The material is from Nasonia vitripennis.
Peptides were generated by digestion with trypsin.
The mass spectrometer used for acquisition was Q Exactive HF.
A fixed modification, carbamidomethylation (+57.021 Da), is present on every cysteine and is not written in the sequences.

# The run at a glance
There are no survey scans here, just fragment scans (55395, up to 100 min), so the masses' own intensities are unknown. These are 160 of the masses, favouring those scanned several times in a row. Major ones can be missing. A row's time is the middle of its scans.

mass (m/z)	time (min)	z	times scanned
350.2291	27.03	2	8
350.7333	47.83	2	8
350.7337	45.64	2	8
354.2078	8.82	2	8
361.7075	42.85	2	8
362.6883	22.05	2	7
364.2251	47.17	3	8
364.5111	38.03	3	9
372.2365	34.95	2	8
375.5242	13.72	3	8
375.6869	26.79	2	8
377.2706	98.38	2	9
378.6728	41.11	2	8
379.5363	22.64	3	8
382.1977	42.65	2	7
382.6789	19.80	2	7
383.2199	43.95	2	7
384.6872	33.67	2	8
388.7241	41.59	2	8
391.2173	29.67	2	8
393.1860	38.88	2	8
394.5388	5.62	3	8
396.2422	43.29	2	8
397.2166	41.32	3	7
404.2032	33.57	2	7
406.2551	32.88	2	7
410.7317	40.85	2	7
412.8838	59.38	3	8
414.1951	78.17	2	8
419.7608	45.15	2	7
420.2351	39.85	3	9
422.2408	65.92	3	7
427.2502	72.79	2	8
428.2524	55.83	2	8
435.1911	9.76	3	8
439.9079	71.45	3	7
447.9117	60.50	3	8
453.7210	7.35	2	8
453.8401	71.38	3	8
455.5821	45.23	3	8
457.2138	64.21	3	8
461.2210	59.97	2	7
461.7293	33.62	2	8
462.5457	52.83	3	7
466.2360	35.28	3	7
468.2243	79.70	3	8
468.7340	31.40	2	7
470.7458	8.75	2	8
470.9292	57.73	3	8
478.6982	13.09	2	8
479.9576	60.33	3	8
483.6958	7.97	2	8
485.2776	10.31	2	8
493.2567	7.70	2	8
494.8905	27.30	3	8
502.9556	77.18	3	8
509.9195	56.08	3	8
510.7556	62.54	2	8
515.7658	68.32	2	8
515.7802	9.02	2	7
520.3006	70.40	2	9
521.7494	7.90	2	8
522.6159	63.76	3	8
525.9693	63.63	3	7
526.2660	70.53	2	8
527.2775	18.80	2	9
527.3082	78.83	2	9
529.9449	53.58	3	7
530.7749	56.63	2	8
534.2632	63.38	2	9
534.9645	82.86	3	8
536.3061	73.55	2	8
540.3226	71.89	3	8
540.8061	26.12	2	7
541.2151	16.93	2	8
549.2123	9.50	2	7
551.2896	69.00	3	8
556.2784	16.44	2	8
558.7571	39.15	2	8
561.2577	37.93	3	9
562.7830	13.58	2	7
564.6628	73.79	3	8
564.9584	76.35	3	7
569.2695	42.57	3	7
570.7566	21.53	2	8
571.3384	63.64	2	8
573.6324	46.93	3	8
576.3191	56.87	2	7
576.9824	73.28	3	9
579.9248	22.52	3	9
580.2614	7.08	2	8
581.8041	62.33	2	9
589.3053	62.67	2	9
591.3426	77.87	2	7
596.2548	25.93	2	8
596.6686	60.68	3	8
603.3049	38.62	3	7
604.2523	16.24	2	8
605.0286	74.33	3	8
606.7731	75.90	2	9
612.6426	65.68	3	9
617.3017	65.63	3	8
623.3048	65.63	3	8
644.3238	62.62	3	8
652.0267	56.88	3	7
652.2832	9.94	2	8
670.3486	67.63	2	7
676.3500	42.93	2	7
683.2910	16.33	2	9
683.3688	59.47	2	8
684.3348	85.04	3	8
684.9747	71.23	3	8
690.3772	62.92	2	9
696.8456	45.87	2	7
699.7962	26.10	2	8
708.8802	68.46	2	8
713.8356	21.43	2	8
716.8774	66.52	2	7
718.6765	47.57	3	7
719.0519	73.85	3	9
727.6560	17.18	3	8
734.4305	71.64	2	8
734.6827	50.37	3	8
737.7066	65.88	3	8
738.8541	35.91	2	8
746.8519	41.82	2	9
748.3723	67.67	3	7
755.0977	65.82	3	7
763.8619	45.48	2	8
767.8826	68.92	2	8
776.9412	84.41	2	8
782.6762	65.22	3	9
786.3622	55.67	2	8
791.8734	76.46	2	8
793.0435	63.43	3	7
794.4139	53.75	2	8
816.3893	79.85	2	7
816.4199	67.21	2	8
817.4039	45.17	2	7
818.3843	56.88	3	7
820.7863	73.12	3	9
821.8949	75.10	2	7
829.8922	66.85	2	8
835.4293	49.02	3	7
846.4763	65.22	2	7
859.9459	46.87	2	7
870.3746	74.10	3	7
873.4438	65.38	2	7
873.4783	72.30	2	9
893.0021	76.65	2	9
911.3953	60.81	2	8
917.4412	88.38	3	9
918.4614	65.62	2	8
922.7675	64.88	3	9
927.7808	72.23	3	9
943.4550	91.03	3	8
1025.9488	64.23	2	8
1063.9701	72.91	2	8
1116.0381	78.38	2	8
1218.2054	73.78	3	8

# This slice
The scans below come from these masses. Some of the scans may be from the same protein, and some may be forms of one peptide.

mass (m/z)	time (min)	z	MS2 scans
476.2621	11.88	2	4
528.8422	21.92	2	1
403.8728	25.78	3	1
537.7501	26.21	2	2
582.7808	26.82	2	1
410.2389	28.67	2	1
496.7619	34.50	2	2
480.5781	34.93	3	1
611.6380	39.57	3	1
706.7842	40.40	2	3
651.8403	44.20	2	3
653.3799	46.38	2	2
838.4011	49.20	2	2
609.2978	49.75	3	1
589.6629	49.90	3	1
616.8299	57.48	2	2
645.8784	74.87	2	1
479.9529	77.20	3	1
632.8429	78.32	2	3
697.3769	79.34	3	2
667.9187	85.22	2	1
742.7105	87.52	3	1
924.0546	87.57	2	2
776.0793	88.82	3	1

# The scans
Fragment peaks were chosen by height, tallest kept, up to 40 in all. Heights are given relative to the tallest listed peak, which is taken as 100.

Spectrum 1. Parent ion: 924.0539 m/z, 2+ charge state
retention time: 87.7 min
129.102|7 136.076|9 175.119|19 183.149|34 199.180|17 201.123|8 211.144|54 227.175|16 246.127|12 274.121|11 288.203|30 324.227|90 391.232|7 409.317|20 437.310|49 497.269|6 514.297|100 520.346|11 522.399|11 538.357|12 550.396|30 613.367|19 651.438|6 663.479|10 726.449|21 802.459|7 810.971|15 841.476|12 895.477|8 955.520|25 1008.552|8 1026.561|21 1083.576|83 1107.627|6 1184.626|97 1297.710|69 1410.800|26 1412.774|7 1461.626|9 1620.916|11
Sequence: LLPLLLTGANDIVPEIR [99%]
Labelled peaks: 175.119 -> y1, 183.149 -> int(LP-CO), 199.180 -> a2, 211.144 -> int(LP), 227.175 -> b2, 288.203 -> y2, 324.227 -> b3, 409.317 -> a4, 437.310 -> b4, 497.269 -> y4-NH3, 514.297 -> y4, 522.399 -> a5, 538.357 -> int(PLLLT), 550.396 -> b5, 613.367 -> y5, 663.479 -> b6, 726.449 -> y6, 802.459 -> y15-NH3^2, 810.971 -> y15^2, 841.476 -> y7, 955.520 -> y8, 1008.552 -> y9-H2O, 1026.561 -> y9, 1083.576 -> y10, 1184.626 -> y11, 1297.710 -> y12, 1410.800 -> y13, 1620.916 -> y15

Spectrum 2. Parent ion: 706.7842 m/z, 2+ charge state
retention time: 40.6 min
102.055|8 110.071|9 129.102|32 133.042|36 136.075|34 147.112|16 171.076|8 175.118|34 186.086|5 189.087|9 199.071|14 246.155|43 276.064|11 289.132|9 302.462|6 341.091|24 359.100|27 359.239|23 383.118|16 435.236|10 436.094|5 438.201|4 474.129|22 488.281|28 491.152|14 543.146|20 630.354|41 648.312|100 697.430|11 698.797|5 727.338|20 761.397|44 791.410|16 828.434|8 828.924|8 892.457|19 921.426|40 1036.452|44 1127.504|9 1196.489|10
Sequence: ESCDCICEIAR [99%]
Labelled peaks: 102.055 -> a1, 133.042 -> imm. C(cam), 175.118 -> y1, 189.087 -> a2, 199.071 -> b2-H2O, 246.155 -> y2, 276.064 -> int(CD), 359.100 -> b3-H2O, 359.239 -> y3, 436.094 -> int(CDC), 474.129 -> b4-H2O, 488.281 -> y4, 648.312 -> y5, 761.397 -> y6, 921.426 -> y7, 1036.452 -> y8, 1196.489 -> y9

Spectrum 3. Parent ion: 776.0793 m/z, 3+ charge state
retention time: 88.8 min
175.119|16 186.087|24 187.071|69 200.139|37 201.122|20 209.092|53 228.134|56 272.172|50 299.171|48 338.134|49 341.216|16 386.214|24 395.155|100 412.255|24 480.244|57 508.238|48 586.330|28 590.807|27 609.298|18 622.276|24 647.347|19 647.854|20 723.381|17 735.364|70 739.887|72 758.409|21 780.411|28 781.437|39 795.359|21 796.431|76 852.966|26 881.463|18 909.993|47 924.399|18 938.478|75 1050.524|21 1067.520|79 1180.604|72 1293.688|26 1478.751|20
Sequence: unidentified

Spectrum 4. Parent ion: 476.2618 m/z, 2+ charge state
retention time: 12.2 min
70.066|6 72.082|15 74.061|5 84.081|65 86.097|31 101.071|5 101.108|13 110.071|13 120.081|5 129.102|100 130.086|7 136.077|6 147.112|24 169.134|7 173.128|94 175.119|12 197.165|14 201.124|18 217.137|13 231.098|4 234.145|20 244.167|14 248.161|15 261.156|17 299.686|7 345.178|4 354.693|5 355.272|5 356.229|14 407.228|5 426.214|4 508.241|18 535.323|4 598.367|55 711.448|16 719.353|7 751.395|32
Sequence: TVTDKYPK [99%]
Labelled peaks: 70.066 -> imm. P, 72.082 -> imm. V, 74.061 -> a1, 84.081 -> imm. K-NH3, 101.108 -> imm. K, 129.102 -> y1-H2O, 130.086 -> y1-NH3, 136.077 -> imm. Y, 147.112 -> y1, 173.128 -> a2, 201.124 -> b2, 244.167 -> y2, 345.178 -> int(TDK), 407.228 -> y3, 508.241 -> int(TDKY), 535.323 -> y4, 751.395 -> y6

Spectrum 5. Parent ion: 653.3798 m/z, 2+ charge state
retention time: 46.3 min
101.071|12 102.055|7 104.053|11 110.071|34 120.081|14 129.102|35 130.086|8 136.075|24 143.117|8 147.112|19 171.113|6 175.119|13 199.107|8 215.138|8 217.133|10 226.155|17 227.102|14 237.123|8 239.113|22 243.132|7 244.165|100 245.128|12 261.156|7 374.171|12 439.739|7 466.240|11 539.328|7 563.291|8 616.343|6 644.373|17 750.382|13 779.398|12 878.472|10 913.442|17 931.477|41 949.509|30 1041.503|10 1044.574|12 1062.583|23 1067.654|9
Sequence: HTIQEGLVAIPK [99%]
Labelled peaks: 101.071 -> imm. Q, 102.055 -> imm. E, 110.071 -> imm. H, 129.102 -> y1-H2O, 130.086 -> y1-NH3, 143.117 -> int(GL-CO), 147.112 -> y1, 171.113 -> int(GL), 215.138 -> int(TI), 226.155 -> y2-H2O, 239.113 -> b2, 244.165 -> y2, 439.739 -> b8^2, 644.373 -> prec-H2O^2, 779.398 -> b7, 878.472 -> b8, 949.509 -> b9, 1044.574 -> b10-H2O, 1062.583 -> b10

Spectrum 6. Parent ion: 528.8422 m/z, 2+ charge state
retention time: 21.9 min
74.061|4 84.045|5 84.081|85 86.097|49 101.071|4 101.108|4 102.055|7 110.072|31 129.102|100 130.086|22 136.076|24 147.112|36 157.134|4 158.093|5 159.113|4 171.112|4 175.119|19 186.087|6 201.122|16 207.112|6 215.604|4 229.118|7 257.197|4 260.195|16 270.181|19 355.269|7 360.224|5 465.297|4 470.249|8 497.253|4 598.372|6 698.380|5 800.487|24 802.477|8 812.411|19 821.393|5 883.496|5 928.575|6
Sequence: KKGLQEILK [80%]; or something unlisted [20%]
Labelled peaks: 84.045 -> imm. E-H2O, 84.081 -> imm. K-NH3, 86.097 -> imm. L/I, 101.071 -> imm. Q, 101.108 -> a1, 102.055 -> imm. E, 129.102 -> y1-H2O, 130.086 -> y1-NH3, 147.112 -> y1, 257.197 -> b2, 260.195 -> y2, 355.269 -> y3-H2O, 800.487 -> y7, 928.575 -> y8

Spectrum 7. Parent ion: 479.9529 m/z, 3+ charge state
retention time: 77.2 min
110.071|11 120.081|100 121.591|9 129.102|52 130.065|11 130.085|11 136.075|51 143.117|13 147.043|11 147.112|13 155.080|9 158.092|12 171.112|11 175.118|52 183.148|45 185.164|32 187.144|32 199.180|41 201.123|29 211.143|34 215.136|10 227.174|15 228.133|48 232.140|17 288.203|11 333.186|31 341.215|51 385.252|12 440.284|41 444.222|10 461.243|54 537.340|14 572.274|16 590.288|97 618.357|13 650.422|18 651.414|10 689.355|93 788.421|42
Sequence: unknown

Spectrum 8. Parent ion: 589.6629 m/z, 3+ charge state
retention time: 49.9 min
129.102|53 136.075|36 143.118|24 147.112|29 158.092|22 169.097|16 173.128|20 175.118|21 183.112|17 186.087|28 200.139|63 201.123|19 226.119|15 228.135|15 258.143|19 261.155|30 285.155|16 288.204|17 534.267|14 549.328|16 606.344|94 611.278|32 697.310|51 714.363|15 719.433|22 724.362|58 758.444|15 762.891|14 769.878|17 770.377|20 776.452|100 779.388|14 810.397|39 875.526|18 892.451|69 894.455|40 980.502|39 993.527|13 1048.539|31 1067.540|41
Sequence: LSSGHEIPAVGLGTSTIK [90%]
Labelled peaks: 129.102 -> y1-H2O, 147.112 -> y1, 169.097 -> int(PA), 173.128 -> a2, 183.112 -> b2-H2O, 201.123 -> b2, 228.135 -> int(AVG), 549.328 -> y5, 606.344 -> y6, 611.278 -> b6, 719.433 -> y7, 724.362 -> b7, 758.444 -> y8-H2O, 776.452 -> y8, 875.526 -> y9, 892.451 -> b9, 1048.539 -> b11

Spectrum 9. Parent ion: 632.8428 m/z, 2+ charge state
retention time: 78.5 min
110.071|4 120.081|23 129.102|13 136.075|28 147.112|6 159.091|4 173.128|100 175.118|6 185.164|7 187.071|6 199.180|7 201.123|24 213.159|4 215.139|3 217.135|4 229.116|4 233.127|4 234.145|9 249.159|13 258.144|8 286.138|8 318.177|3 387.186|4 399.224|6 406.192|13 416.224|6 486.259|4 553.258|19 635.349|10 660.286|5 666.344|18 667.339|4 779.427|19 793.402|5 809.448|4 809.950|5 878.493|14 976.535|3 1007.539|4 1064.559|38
Sequence: SIGEVLLFGDSK [99%]
Labelled peaks: 120.081 -> imm. F, 129.102 -> y1-H2O, 147.112 -> y1, 173.128 -> a2, 185.164 -> int(VL-CO), 187.071 -> int(GE), 201.123 -> b2, 213.159 -> int(VL), 229.116 -> int(EV), 234.145 -> y2, 258.144 -> b3, 286.138 -> int(GEV), 387.186 -> b4, 399.224 -> int(IGEV), 406.192 -> y4, 486.259 -> b5, 553.258 -> y5, 666.344 -> y6, 779.427 -> y7, 878.493 -> y8, 1007.539 -> y9, 1064.559 -> y10

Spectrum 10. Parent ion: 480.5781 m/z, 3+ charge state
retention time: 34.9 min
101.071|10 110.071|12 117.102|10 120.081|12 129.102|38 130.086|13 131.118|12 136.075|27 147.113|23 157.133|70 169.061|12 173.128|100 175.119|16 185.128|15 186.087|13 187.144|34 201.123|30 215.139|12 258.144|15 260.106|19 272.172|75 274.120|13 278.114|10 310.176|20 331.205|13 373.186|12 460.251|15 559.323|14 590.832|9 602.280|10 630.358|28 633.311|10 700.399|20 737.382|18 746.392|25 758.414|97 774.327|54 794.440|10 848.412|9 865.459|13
Sequence: ICTSLQAEDKFK [90%]
Labelled peaks: 101.071 -> imm. Q, 120.081 -> imm. F, 129.102 -> y1-H2O, 130.086 -> y1-NH3, 147.113 -> y1, 274.120 -> b2, 737.382 -> y6, 848.412 -> y7-NH3
Likely also present: SLGAAVEGVR/2 at m/z 479.77, with 175.119 -> y1, 201.123 -> b2, 258.144 -> b3, 460.251 -> y4, 559.323 -> y5, 630.358 -> y6, 758.414 -> y8

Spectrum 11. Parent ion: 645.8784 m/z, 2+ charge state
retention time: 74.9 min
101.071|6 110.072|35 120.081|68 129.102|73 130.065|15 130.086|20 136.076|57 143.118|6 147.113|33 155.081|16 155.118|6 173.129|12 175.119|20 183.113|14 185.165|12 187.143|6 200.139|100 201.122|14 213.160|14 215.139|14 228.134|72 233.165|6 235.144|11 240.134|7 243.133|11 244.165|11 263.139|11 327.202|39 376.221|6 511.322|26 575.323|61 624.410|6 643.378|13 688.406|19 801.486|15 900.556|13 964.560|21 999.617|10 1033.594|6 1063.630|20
Sequence: NIVYIIPIM[+15.9949]AK [99%]
Labelled peaks: 129.102 -> y1-H2O, 130.086 -> y1-NH3, 136.076 -> imm. Y, 147.113 -> y1, 185.165 -> int(IV-CO), 200.139 -> a2, 201.122 -> y2-NH3, 213.160 -> int(IV), 228.134 -> b2, 235.144 -> int(VY-CO), 263.139 -> int(VY), 327.202 -> b3, 376.221 -> int(IVY), 511.322 -> y5-CH4SO, 575.323 -> y5, 624.410 -> y6-CH4SO, 688.406 -> y6, 801.486 -> y7, 900.556 -> y8-CH4SO, 964.560 -> y8, 999.617 -> y9-CH4SO, 1063.630 -> y9

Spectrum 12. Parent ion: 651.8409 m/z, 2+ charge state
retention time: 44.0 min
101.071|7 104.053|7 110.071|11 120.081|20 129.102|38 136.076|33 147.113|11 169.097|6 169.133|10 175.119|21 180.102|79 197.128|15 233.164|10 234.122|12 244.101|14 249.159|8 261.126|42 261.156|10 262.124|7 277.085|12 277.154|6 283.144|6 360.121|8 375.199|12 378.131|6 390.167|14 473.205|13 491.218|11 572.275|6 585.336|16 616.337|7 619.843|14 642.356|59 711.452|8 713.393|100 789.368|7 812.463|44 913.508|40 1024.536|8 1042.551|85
Sequence: LM[+15.9949]ETVAGPLAER [99%]
Labelled peaks: 104.053 -> imm. M, 175.119 -> y1, 197.128 -> b2-CH4SO, 261.126 -> b2, 277.085 -> int(M[+15.9949]E), 360.121 -> int(M[+15.9949]ET-H2O), 375.199 -> y3, 378.131 -> int(M[+15.9949]ET), 390.167 -> b3, 473.205 -> b4-H2O, 491.218 -> b4, 572.275 -> b5-H2O, 585.336 -> y5, 619.843 -> prec-CH4SO^2, 642.356 -> y6, 713.393 -> y7, 812.463 -> y8, 913.508 -> y9, 1024.536 -> y10-H2O, 1042.551 -> y10

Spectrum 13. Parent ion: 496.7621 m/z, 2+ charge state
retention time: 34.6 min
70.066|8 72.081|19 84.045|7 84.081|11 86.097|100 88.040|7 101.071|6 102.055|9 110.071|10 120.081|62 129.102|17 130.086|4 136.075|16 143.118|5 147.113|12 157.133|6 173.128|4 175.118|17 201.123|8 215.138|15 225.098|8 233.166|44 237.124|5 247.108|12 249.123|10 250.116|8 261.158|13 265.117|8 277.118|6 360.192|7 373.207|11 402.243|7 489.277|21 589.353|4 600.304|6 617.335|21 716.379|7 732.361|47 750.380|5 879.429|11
Sequence: LFDQSGAVR [99%]
Labelled peaks: 72.081 -> imm. V, 84.045 -> imm. Q-NH3, 86.097 -> imm. L/I, 88.040 -> imm. D, 101.071 -> imm. Q, 120.081 -> imm. F, 175.118 -> y1, 233.166 -> a2, 261.158 -> b2, 402.243 -> y4, 489.277 -> y5, 600.304 -> y6-NH3, 617.335 -> y6, 732.361 -> y7, 879.429 -> y8

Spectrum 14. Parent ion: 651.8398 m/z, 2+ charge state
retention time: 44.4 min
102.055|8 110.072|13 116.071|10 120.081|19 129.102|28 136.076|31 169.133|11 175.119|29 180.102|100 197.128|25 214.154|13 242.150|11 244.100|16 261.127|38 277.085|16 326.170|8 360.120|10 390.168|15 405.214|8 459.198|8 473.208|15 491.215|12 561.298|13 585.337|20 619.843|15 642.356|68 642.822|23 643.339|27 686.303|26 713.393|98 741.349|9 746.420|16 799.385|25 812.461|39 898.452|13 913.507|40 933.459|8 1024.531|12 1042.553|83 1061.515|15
Same precursor as scan 12 and at about the same time. Shared peaks include scan 12's b4, y1, y5, y6, y7, y8, y9 and y10.
Sequence: LM[+15.9949]ETVAGPLAER [99%]
Labelled peaks: 102.055 -> imm. E, 175.119 -> y1, 197.128 -> b2-CH4SO, 261.127 -> b2, 277.085 -> int(M[+15.9949]E), 326.170 -> b3-CH4SO, 390.168 -> b3, 473.208 -> b4-H2O, 491.215 -> b4, 585.337 -> y5, 619.843 -> prec-CH4SO^2, 642.356 -> y6, 713.393 -> y7, 812.461 -> y8, 913.507 -> y9, 1042.553 -> y10

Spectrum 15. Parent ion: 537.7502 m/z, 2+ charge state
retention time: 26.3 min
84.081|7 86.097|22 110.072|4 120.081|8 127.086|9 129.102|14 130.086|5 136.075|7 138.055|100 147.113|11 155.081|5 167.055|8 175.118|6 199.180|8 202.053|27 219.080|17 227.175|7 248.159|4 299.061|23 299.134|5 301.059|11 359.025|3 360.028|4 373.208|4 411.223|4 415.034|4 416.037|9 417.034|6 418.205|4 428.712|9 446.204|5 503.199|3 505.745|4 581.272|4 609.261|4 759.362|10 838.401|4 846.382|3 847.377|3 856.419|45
Sequence: AM[+15.9949]PSNFYTK [99%]
Labelled peaks: 84.081 -> imm. K-NH3, 120.081 -> imm. F, 129.102 -> y1-H2O, 130.086 -> y1-NH3, 136.075 -> imm. Y, 147.113 -> y1, 155.081 -> b2-CH4SO, 219.080 -> b2, 248.159 -> y2, 299.134 -> int(PSN), 411.223 -> y3, 428.712 -> y7^2, 446.204 -> int(PSNF), 609.261 -> int(PSNFY), 759.362 -> y6, 838.401 -> y7-H2O, 856.419 -> y7

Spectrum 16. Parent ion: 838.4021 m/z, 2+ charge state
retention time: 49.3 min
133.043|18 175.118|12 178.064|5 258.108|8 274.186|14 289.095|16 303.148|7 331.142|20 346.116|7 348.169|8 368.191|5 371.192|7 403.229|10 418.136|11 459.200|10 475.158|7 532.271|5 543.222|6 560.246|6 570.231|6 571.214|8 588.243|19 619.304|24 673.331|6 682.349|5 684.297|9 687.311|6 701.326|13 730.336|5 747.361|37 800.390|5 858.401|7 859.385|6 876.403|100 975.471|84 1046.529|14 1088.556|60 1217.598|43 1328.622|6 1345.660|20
Sequence: LGCQELVEQSEEVR [99%]
Labelled peaks: 133.043 -> imm. C(cam), 175.118 -> y1, 258.108 -> int(QE), 274.186 -> y2, 289.095 -> int(CQ), 303.148 -> a3, 331.142 -> b3, 346.116 -> int(GCQ), 371.192 -> int(QEL), 403.229 -> y3, 418.136 -> int(CQE), 459.200 -> b4, 475.158 -> int(GCQE), 532.271 -> y4, 560.246 -> a5, 570.231 -> b5-H2O, 571.214 -> b5-NH3, 588.243 -> b5, 619.304 -> y5, 673.331 -> y11^2, 684.297 -> b6-NH3, 701.326 -> b6, 730.336 -> y6-NH3, 747.361 -> y6, 800.390 -> b7, 858.401 -> y7-H2O, 859.385 -> y7-NH3, 876.403 -> y7, 975.471 -> y8, 1088.556 -> y9, 1217.598 -> y10, 1328.622 -> y11-NH3, 1345.660 -> y11

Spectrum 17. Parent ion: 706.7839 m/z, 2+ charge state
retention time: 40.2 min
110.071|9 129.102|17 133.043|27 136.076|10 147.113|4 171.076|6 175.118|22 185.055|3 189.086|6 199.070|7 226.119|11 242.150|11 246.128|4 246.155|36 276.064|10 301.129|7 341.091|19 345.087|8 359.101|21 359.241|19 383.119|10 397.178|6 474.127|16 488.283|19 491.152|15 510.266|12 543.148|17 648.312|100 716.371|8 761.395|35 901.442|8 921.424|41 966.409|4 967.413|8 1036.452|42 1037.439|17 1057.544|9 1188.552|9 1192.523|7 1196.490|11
Same precursor as scan 2 and at about the same time. Recurring here: scan 2's y2, y3, y4, y5, y6, y7, y8 and y9.
Sequence: ESCDCICEIAR [99%]
Labelled peaks: 133.043 -> imm. C(cam), 175.118 -> y1, 189.086 -> a2, 199.070 -> b2-H2O, 246.155 -> y2, 276.064 -> int(CD), 359.101 -> b3-H2O, 359.241 -> y3, 474.127 -> b4-H2O, 488.283 -> y4, 648.312 -> y5, 761.395 -> y6, 921.424 -> y7, 1036.452 -> y8, 1196.490 -> y9

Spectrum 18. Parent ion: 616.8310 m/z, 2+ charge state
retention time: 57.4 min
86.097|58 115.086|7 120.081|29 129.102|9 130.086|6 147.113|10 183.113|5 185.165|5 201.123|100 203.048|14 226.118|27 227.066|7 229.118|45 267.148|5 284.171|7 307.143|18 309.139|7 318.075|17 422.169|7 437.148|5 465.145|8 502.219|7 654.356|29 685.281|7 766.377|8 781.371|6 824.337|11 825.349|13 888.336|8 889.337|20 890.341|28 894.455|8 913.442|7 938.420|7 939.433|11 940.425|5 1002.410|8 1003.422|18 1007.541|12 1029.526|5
Sequence: PQIIDLQYDK [90%]
Labelled peaks: 86.097 -> imm. L/I, 129.102 -> y1-H2O, 130.086 -> y1-NH3, 147.113 -> y1, 226.118 -> b2, 781.371 -> y6, 894.455 -> y7, 1007.541 -> y8

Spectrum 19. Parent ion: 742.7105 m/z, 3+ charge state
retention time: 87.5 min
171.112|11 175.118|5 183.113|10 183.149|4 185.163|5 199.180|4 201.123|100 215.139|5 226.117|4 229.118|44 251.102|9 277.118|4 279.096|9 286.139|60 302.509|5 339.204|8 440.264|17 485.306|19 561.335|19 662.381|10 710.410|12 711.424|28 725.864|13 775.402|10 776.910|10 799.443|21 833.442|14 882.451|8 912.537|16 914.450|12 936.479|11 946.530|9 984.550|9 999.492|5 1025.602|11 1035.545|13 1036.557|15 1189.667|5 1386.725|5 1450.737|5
Sequence: DLGLDYVDM[+15.9949]YLIHTPFAVK [99%]
Labelled peaks: 171.112 -> int(LG), 201.123 -> a2, 229.118 -> b2, 251.102 -> int(DY-CO), 279.096 -> int(DY), 286.139 -> b3, 561.335 -> y5, 662.381 -> y6, 725.864 -> y12^2, 775.402 -> y13^2, 799.443 -> y7, 882.451 -> y15-CH4SO^2, 912.537 -> y8, 914.450 -> y15^2, 999.492 -> y17^2, 1025.602 -> y9, 1386.725 -> y12-CH4SO, 1450.737 -> y12

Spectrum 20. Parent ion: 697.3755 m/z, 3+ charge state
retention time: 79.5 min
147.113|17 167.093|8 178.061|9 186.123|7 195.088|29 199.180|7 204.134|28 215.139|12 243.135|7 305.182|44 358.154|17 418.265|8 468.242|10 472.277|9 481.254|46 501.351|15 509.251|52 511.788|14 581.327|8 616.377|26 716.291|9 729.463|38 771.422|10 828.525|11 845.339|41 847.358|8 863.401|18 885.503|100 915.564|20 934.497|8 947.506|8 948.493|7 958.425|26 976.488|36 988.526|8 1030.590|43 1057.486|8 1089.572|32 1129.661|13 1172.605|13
Sequence: not identified
A peptide near this m/z would explain some peaks: GHYTEGAELVDSVLDVVRK/3 at m/z 696.36, with 147.113 -> y1, 195.088 -> b2, 358.154 -> b3, 501.351 -> y4, 616.377 -> y5, 729.463 -> y6, 828.525 -> y7, 845.339 -> b8, 915.564 -> y8, 958.425 -> b9, 1030.590 -> y9, 1129.661 -> y10

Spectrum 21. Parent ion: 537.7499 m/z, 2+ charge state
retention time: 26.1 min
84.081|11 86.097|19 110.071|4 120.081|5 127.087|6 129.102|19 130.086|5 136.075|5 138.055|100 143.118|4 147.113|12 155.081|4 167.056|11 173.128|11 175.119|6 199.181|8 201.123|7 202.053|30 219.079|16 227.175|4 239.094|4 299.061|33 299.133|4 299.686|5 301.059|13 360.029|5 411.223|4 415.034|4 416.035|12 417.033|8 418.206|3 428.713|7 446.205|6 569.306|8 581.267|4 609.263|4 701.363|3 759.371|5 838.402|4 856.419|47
The same precursor as scan 15 and at about the same time. Shared peaks include scan 15's b2, y1, y3, y6, y7 and y7^2.
Sequence: AM[+15.9949]PSNFYTK [99%]
Labelled peaks: 84.081 -> imm. K-NH3, 120.081 -> imm. F, 129.102 -> y1-H2O, 130.086 -> y1-NH3, 136.075 -> imm. Y, 147.113 -> y1, 155.081 -> b2-CH4SO, 219.079 -> b2, 299.133 -> int(PSN), 411.223 -> y3, 428.713 -> y7^2, 446.205 -> int(PSNF), 609.263 -> int(PSNFY), 759.371 -> y6, 838.402 -> y7-H2O, 856.419 -> y7

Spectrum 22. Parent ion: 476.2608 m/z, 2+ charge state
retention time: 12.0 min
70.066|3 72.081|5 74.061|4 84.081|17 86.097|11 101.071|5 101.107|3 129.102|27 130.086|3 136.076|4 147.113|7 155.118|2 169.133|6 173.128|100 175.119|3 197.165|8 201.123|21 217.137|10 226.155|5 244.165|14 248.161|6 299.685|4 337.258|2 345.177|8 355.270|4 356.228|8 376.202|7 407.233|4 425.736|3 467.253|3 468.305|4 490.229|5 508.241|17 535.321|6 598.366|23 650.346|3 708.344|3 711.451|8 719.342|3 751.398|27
Same precursor as scan 4 and at about the same time. Recurring here: scan 4's b2, y1, y2, y3, y4 and y6.
Sequence: TVTDKYPK [99%]
Labelled peaks: 70.066 -> imm. P, 72.081 -> imm. V, 74.061 -> a1, 84.081 -> imm. K-NH3, 101.107 -> imm. K, 129.102 -> y1-H2O, 130.086 -> y1-NH3, 136.076 -> imm. Y, 147.113 -> y1, 173.128 -> a2, 201.123 -> b2, 226.155 -> y2-H2O, 244.165 -> y2, 345.177 -> int(TDK), 376.202 -> y6^2, 407.233 -> y3, 425.736 -> y7^2, 467.253 -> prec-H2O^2, 508.241 -> int(TDKY), 535.321 -> y4, 650.346 -> y5, 751.398 -> y6

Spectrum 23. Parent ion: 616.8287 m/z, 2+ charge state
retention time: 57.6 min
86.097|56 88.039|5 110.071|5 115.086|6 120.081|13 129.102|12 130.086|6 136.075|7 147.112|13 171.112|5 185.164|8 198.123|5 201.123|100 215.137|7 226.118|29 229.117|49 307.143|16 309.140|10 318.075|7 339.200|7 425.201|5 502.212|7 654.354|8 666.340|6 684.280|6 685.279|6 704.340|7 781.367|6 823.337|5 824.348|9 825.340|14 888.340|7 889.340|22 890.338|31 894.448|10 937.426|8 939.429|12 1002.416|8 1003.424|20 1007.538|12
Same precursor as scan 18 and at about the same time. The peaks in common include that scan's b2, y1, y6, y7 and y8.
Sequence: PQIIDLQYDK [99%]
Labelled peaks: 86.097 -> imm. L/I, 88.039 -> imm. D, 129.102 -> y1-H2O, 130.086 -> y1-NH3, 136.075 -> imm. Y, 147.112 -> y1, 198.123 -> a2, 226.118 -> b2, 339.200 -> b3, 425.201 -> y3, 666.340 -> y5, 781.367 -> y6, 894.448 -> y7, 1007.538 -> y8

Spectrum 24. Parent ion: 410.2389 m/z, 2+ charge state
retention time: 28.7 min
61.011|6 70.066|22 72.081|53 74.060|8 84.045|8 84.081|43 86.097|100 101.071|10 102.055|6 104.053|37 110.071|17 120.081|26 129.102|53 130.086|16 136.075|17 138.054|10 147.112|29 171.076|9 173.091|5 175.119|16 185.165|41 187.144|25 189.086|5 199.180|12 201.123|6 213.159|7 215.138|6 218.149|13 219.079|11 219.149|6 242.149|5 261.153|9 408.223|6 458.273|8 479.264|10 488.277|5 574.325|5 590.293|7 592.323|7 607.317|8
Sequence: VLQAFNK [95%]; or IVQNFAK [5%]
The evidence is split between these peptides.
Labelled peaks, assuming the first: 72.081 -> imm. V, 84.045 -> imm. Q-NH3, 84.081 -> imm. K-NH3, 86.097 -> imm. L/I, 101.071 -> imm. Q, 120.081 -> imm. F, 129.102 -> y1-H2O, 130.086 -> y1-NH3, 147.112 -> y1, 185.165 -> a2, 213.159 -> b2, 242.149 -> int(LQ), 261.153 -> y2, 408.223 -> y3, 479.264 -> y4, 590.293 -> y5-NH3, 607.317 -> y5

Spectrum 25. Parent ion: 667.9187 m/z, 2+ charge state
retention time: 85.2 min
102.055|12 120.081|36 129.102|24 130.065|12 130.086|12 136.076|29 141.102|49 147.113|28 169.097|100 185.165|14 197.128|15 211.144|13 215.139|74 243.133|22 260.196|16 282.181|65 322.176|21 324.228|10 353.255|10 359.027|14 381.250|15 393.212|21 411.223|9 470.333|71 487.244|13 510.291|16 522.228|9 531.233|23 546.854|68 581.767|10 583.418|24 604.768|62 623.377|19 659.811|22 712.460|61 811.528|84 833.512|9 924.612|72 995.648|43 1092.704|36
Sequence: ELPALVELPLIK [99%]
Labelled peaks: 102.055 -> a1, 129.102 -> y1-H2O, 130.086 -> y1-NH3, 141.102 -> int(PA-CO), 147.113 -> y1, 169.097 -> int(PA), 211.144 -> int(LP), 215.139 -> a2, 243.133 -> b2, 260.196 -> y2, 282.181 -> int(LPA), 322.176 -> b3-H2O, 324.228 -> int(LPL), 381.250 -> int(PALV), 393.212 -> b4-H2O, 411.223 -> b4, 470.333 -> y4, 510.291 -> int(PALVE), 546.854 -> y10^2, 583.418 -> y5, 623.377 -> b6, 712.460 -> y6, 811.528 -> y7, 924.612 -> y8, 995.648 -> y9, 1092.704 -> y10

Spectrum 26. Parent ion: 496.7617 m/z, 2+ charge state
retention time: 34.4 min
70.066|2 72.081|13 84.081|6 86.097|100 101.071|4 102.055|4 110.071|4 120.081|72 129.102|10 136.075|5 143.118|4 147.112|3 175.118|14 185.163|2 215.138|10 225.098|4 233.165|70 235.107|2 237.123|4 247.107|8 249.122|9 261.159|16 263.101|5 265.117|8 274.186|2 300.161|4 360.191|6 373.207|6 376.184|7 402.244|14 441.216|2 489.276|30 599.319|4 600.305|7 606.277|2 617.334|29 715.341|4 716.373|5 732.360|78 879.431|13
Same precursor as scan 13 and at about the same time. Shared peaks include scan 13's b2, y1, y4, y5, y6, y7 and y8.
Sequence: LFDQSGAVR [99%]
Labelled peaks: 72.081 -> imm. V, 86.097 -> imm. L/I, 101.071 -> imm. Q, 120.081 -> imm. F, 175.118 -> y1, 233.165 -> a2, 235.107 -> int(FD-CO), 261.159 -> b2, 263.101 -> int(FD), 274.186 -> y2, 376.184 -> b3, 402.244 -> y4, 489.276 -> y5, 599.319 -> y6-H2O, 600.305 -> y6-NH3, 617.334 -> y6, 715.341 -> y7-NH3, 732.360 -> y7, 879.431 -> y8

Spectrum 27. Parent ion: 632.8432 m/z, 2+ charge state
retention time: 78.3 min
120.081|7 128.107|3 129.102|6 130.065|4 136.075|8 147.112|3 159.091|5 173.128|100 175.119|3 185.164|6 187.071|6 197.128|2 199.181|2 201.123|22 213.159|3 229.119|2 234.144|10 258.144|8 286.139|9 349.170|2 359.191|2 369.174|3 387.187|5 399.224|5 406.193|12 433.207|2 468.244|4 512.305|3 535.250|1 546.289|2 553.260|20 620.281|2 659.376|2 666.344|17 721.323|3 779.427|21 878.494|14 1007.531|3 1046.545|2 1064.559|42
The same precursor as scan 9 and at about the same time. Shared peaks include that scan's y2, y4, y5, y6, y7, y8, y9 and y10.
Sequence: SIGEVLLFGDSK [99%]
Labelled peaks: 120.081 -> imm. F, 129.102 -> y1-H2O, 147.112 -> y1, 173.128 -> a2, 185.164 -> int(VL-CO), 187.071 -> int(GE), 201.123 -> b2, 213.159 -> int(VL), 229.119 -> int(EV), 234.144 -> y2, 258.144 -> b3, 286.139 -> int(GEV), 349.170 -> y3, 359.191 -> a4, 369.174 -> b4-H2O, 387.187 -> b4, 399.224 -> int(IGEV), 406.193 -> y4, 433.207 -> int(LFGD), 468.244 -> b5-H2O, 535.250 -> y5-H2O, 553.260 -> y5, 666.344 -> y6, 779.427 -> y7, 878.494 -> y8, 1007.531 -> y9, 1046.545 -> y10-H2O, 1064.559 -> y10

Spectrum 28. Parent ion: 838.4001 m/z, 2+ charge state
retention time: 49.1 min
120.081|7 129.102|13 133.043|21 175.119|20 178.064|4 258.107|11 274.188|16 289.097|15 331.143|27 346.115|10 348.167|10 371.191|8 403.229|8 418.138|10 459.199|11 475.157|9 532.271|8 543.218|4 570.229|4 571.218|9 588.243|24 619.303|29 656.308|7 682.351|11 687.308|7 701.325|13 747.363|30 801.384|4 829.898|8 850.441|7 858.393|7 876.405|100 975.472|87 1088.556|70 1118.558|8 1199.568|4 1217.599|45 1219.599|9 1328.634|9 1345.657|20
Same precursor as scan 16 and at about the same time. Recurring here: that scan's y4, y5, y6, y7, y8, y9, y10 and y11.
Sequence: LGCQELVEQSEEVR [99%]
Labelled peaks: 133.043 -> imm. C(cam), 175.119 -> y1, 258.107 -> int(QE), 274.188 -> y2, 289.097 -> int(CQ), 331.143 -> b3, 346.115 -> int(GCQ), 371.191 -> int(QEL), 403.229 -> y3, 418.138 -> int(CQE), 459.199 -> b4, 475.157 -> int(GCQE), 532.271 -> y4, 570.229 -> b5-H2O, 571.218 -> b5-NH3, 588.243 -> b5, 619.303 -> y5, 701.325 -> b6, 747.363 -> y6, 858.393 -> y7-H2O, 876.405 -> y7, 975.472 -> y8, 1088.556 -> y9, 1217.599 -> y10, 1328.634 -> y11-NH3, 1345.657 -> y11

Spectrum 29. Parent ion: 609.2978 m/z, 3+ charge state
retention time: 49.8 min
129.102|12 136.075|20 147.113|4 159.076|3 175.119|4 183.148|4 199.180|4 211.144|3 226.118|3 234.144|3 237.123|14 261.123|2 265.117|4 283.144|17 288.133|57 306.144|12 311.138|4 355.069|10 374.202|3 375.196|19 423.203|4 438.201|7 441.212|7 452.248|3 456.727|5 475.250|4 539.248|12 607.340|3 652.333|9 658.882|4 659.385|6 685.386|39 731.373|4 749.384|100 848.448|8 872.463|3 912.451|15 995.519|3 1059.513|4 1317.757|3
Sequence: none found
A peptide near this m/z would explain some peaks: GTFYPLTGM[+15.9949]SK/2 at m/z 609.30, with 147.113 -> y1, 159.076 -> b2, 234.144 -> y2, 306.144 -> b3, 438.201 -> y4, 539.248 -> y5, 652.333 -> y6, 749.384 -> y7, 912.451 -> y8, 1059.513 -> y9

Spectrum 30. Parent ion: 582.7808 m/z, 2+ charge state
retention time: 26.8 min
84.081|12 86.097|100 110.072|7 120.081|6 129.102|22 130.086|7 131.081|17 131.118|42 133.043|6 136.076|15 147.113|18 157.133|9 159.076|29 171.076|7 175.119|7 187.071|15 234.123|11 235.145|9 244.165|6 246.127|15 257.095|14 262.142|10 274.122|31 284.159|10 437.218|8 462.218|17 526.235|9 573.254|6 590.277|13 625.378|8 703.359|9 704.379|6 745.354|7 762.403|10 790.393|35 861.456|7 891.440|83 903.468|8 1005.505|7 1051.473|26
Against scan 10, this peptide measures about 275.17 Da lighter. Shared peaks include scan 10's b2 and y1. Shifted by that mass: that scan's y6 to 462.218 (y4 here).
Sequence: ICTSLQAEDK [99%]
Labelled peaks: 84.081 -> imm. K-NH3, 86.097 -> imm. L/I, 129.102 -> y1-H2O, 130.086 -> y1-NH3, 133.043 -> imm. C(cam), 147.113 -> y1, 246.127 -> a2, 262.142 -> y2, 274.122 -> b2, 437.218 -> y8-H2O^2, 462.218 -> y4, 526.235 -> y9^2, 573.254 -> y5-NH3, 590.277 -> y5, 703.359 -> y6, 790.393 -> y7, 891.440 -> y8, 1051.473 -> y9

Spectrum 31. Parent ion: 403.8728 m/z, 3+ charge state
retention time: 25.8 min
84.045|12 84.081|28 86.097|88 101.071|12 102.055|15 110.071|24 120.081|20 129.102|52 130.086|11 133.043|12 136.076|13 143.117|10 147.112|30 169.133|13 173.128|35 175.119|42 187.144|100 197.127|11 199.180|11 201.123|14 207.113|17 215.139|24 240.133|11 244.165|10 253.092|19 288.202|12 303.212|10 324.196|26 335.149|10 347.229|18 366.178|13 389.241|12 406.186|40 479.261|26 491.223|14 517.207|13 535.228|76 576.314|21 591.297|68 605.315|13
Sequence: ILHDPVEACR [99%]
Labelled peaks: 84.045 -> imm. E-H2O, 86.097 -> imm. L/I, 102.055 -> imm. E, 110.071 -> imm. H, 133.043 -> imm. C(cam), 175.119 -> y1, 199.180 -> a2, 240.133 -> b4^2, 335.149 -> y2, 366.178 -> y6^2, 406.186 -> y3, 479.261 -> b4, 535.228 -> y4, 576.314 -> b5

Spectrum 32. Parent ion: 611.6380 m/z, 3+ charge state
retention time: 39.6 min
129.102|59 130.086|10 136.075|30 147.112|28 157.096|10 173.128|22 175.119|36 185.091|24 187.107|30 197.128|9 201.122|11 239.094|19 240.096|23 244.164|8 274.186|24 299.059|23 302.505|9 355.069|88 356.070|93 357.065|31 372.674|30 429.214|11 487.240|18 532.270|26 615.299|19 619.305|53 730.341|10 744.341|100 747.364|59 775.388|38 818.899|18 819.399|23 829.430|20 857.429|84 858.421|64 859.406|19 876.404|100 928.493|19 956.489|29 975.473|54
Sequence: RLGCQELVEQSEEVR at M+1 [99%]
Labelled peaks: 175.119 -> y1, 274.186 -> y2, 372.674 -> b6^2, 429.214 -> b7^2, 487.240 -> b4, 532.270 -> y4, 615.299 -> b5, 619.305 -> y5, 730.341 -> y6-NH3, 744.341 -> b6, 747.364 -> y6, 829.430 -> a7, 857.429 -> b7, 876.404 -> y7, 928.493 -> a8, 956.489 -> b8, 975.473 -> y8

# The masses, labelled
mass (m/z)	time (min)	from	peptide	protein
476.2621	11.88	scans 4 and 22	TVTDKYPK	HEAT repeat-containing protein 2 (A0A7M7LV92)
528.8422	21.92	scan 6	KKGLQEILK (uncertain)	HEAT repeat-containing protein 2 (A0A7M7LV92), if the peptide is right
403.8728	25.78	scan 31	ILHDPVEACR	HEAT repeat-containing protein 2 (A0A7M7LV92)
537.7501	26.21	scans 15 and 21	AM[+15.9949]PSNFYTK	HEAT repeat-containing protein 2 (A0A7M7LV92)
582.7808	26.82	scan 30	ICTSLQAEDK	HEAT repeat-containing protein 2 (A0A7M7LV92)
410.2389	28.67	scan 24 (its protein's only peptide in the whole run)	VLQAFNK	PAT complex subunit CCDC47 (A0A7M7HIU4) (rests on one peptide)
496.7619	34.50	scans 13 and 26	LFDQSGAVR	HEAT repeat-containing protein 2 (A0A7M7LV92)
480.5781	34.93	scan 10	ICTSLQAEDKFK	HEAT repeat-containing protein 2 (A0A7M7LV92)
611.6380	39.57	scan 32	RLGCQELVEQSEEVR at M+1	HEAT repeat-containing protein 2 (A0A7M7LV92)
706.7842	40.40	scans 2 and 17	ESCDCICEIAR	HEAT repeat-containing protein 2 (A0A7M7LV92)
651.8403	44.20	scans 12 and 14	LM[+15.9949]ETVAGPLAER	HEAT repeat-containing protein 2 (A0A7M7LV92)
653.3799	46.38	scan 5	HTIQEGLVAIPK	NADP-dependent oxidoreductase domain-containing protein (A0A7M7G3Z9)
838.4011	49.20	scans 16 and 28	LGCQELVEQSEEVR	HEAT repeat-containing protein 2 (A0A7M7LV92)
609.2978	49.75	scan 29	not assigned	-
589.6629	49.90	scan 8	LSSGHEIPAVGLGTSTIK	NADP-dependent oxidoreductase domain-containing protein (A0A7M7G3Z9)
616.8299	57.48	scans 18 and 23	PQIIDLQYDK	HEAT repeat-containing protein 2 (A0A7M7LV92)
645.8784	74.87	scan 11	NIVYIIPIM[+15.9949]AK	HEAT repeat-containing protein 2 (A0A7M7LV92)
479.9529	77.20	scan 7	not assigned	-
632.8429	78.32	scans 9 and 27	SIGEVLLFGDSK	HEAT repeat-containing protein 2 (A0A7M7LV92)
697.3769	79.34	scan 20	not assigned	-
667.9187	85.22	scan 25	ELPALVELPLIK	NADP-dependent oxidoreductase domain-containing protein (A0A7M7G3Z9)
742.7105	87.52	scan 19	DLGLDYVDM[+15.9949]YLIHTPFAVK	NADP-dependent oxidoreductase domain-containing protein (A0A7M7G3Z9)
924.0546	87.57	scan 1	LLPLLLTGANDIVPEIR	HEAT repeat-containing protein 2 (A0A7M7LV92)
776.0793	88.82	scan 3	not assigned	-

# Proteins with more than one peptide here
- Scans 1, 2, 4, 9, 10, 11, 12, 13, 14, 15, 16, 17, 18, 21, 22, 23, 26, 27, 28, 30, 31 and 32: 14 peptides of HEAT repeat-containing protein 2 (100124160, A0A7M7LV92). These scans cover residues 2-23, 61-70, 90-115, 147-154, 158-177, 203-235 and 259-275 of its 854 residues. Scan 6 may belong here too.
- Scans 5, 8, 19 and 25: 4 peptides of NADP-dependent oxidoreductase domain-containing protein (A0A7M7G3Z9). These scans cover residues 28-45, 119-137, 248-259 and 276-287 of its 345 residues.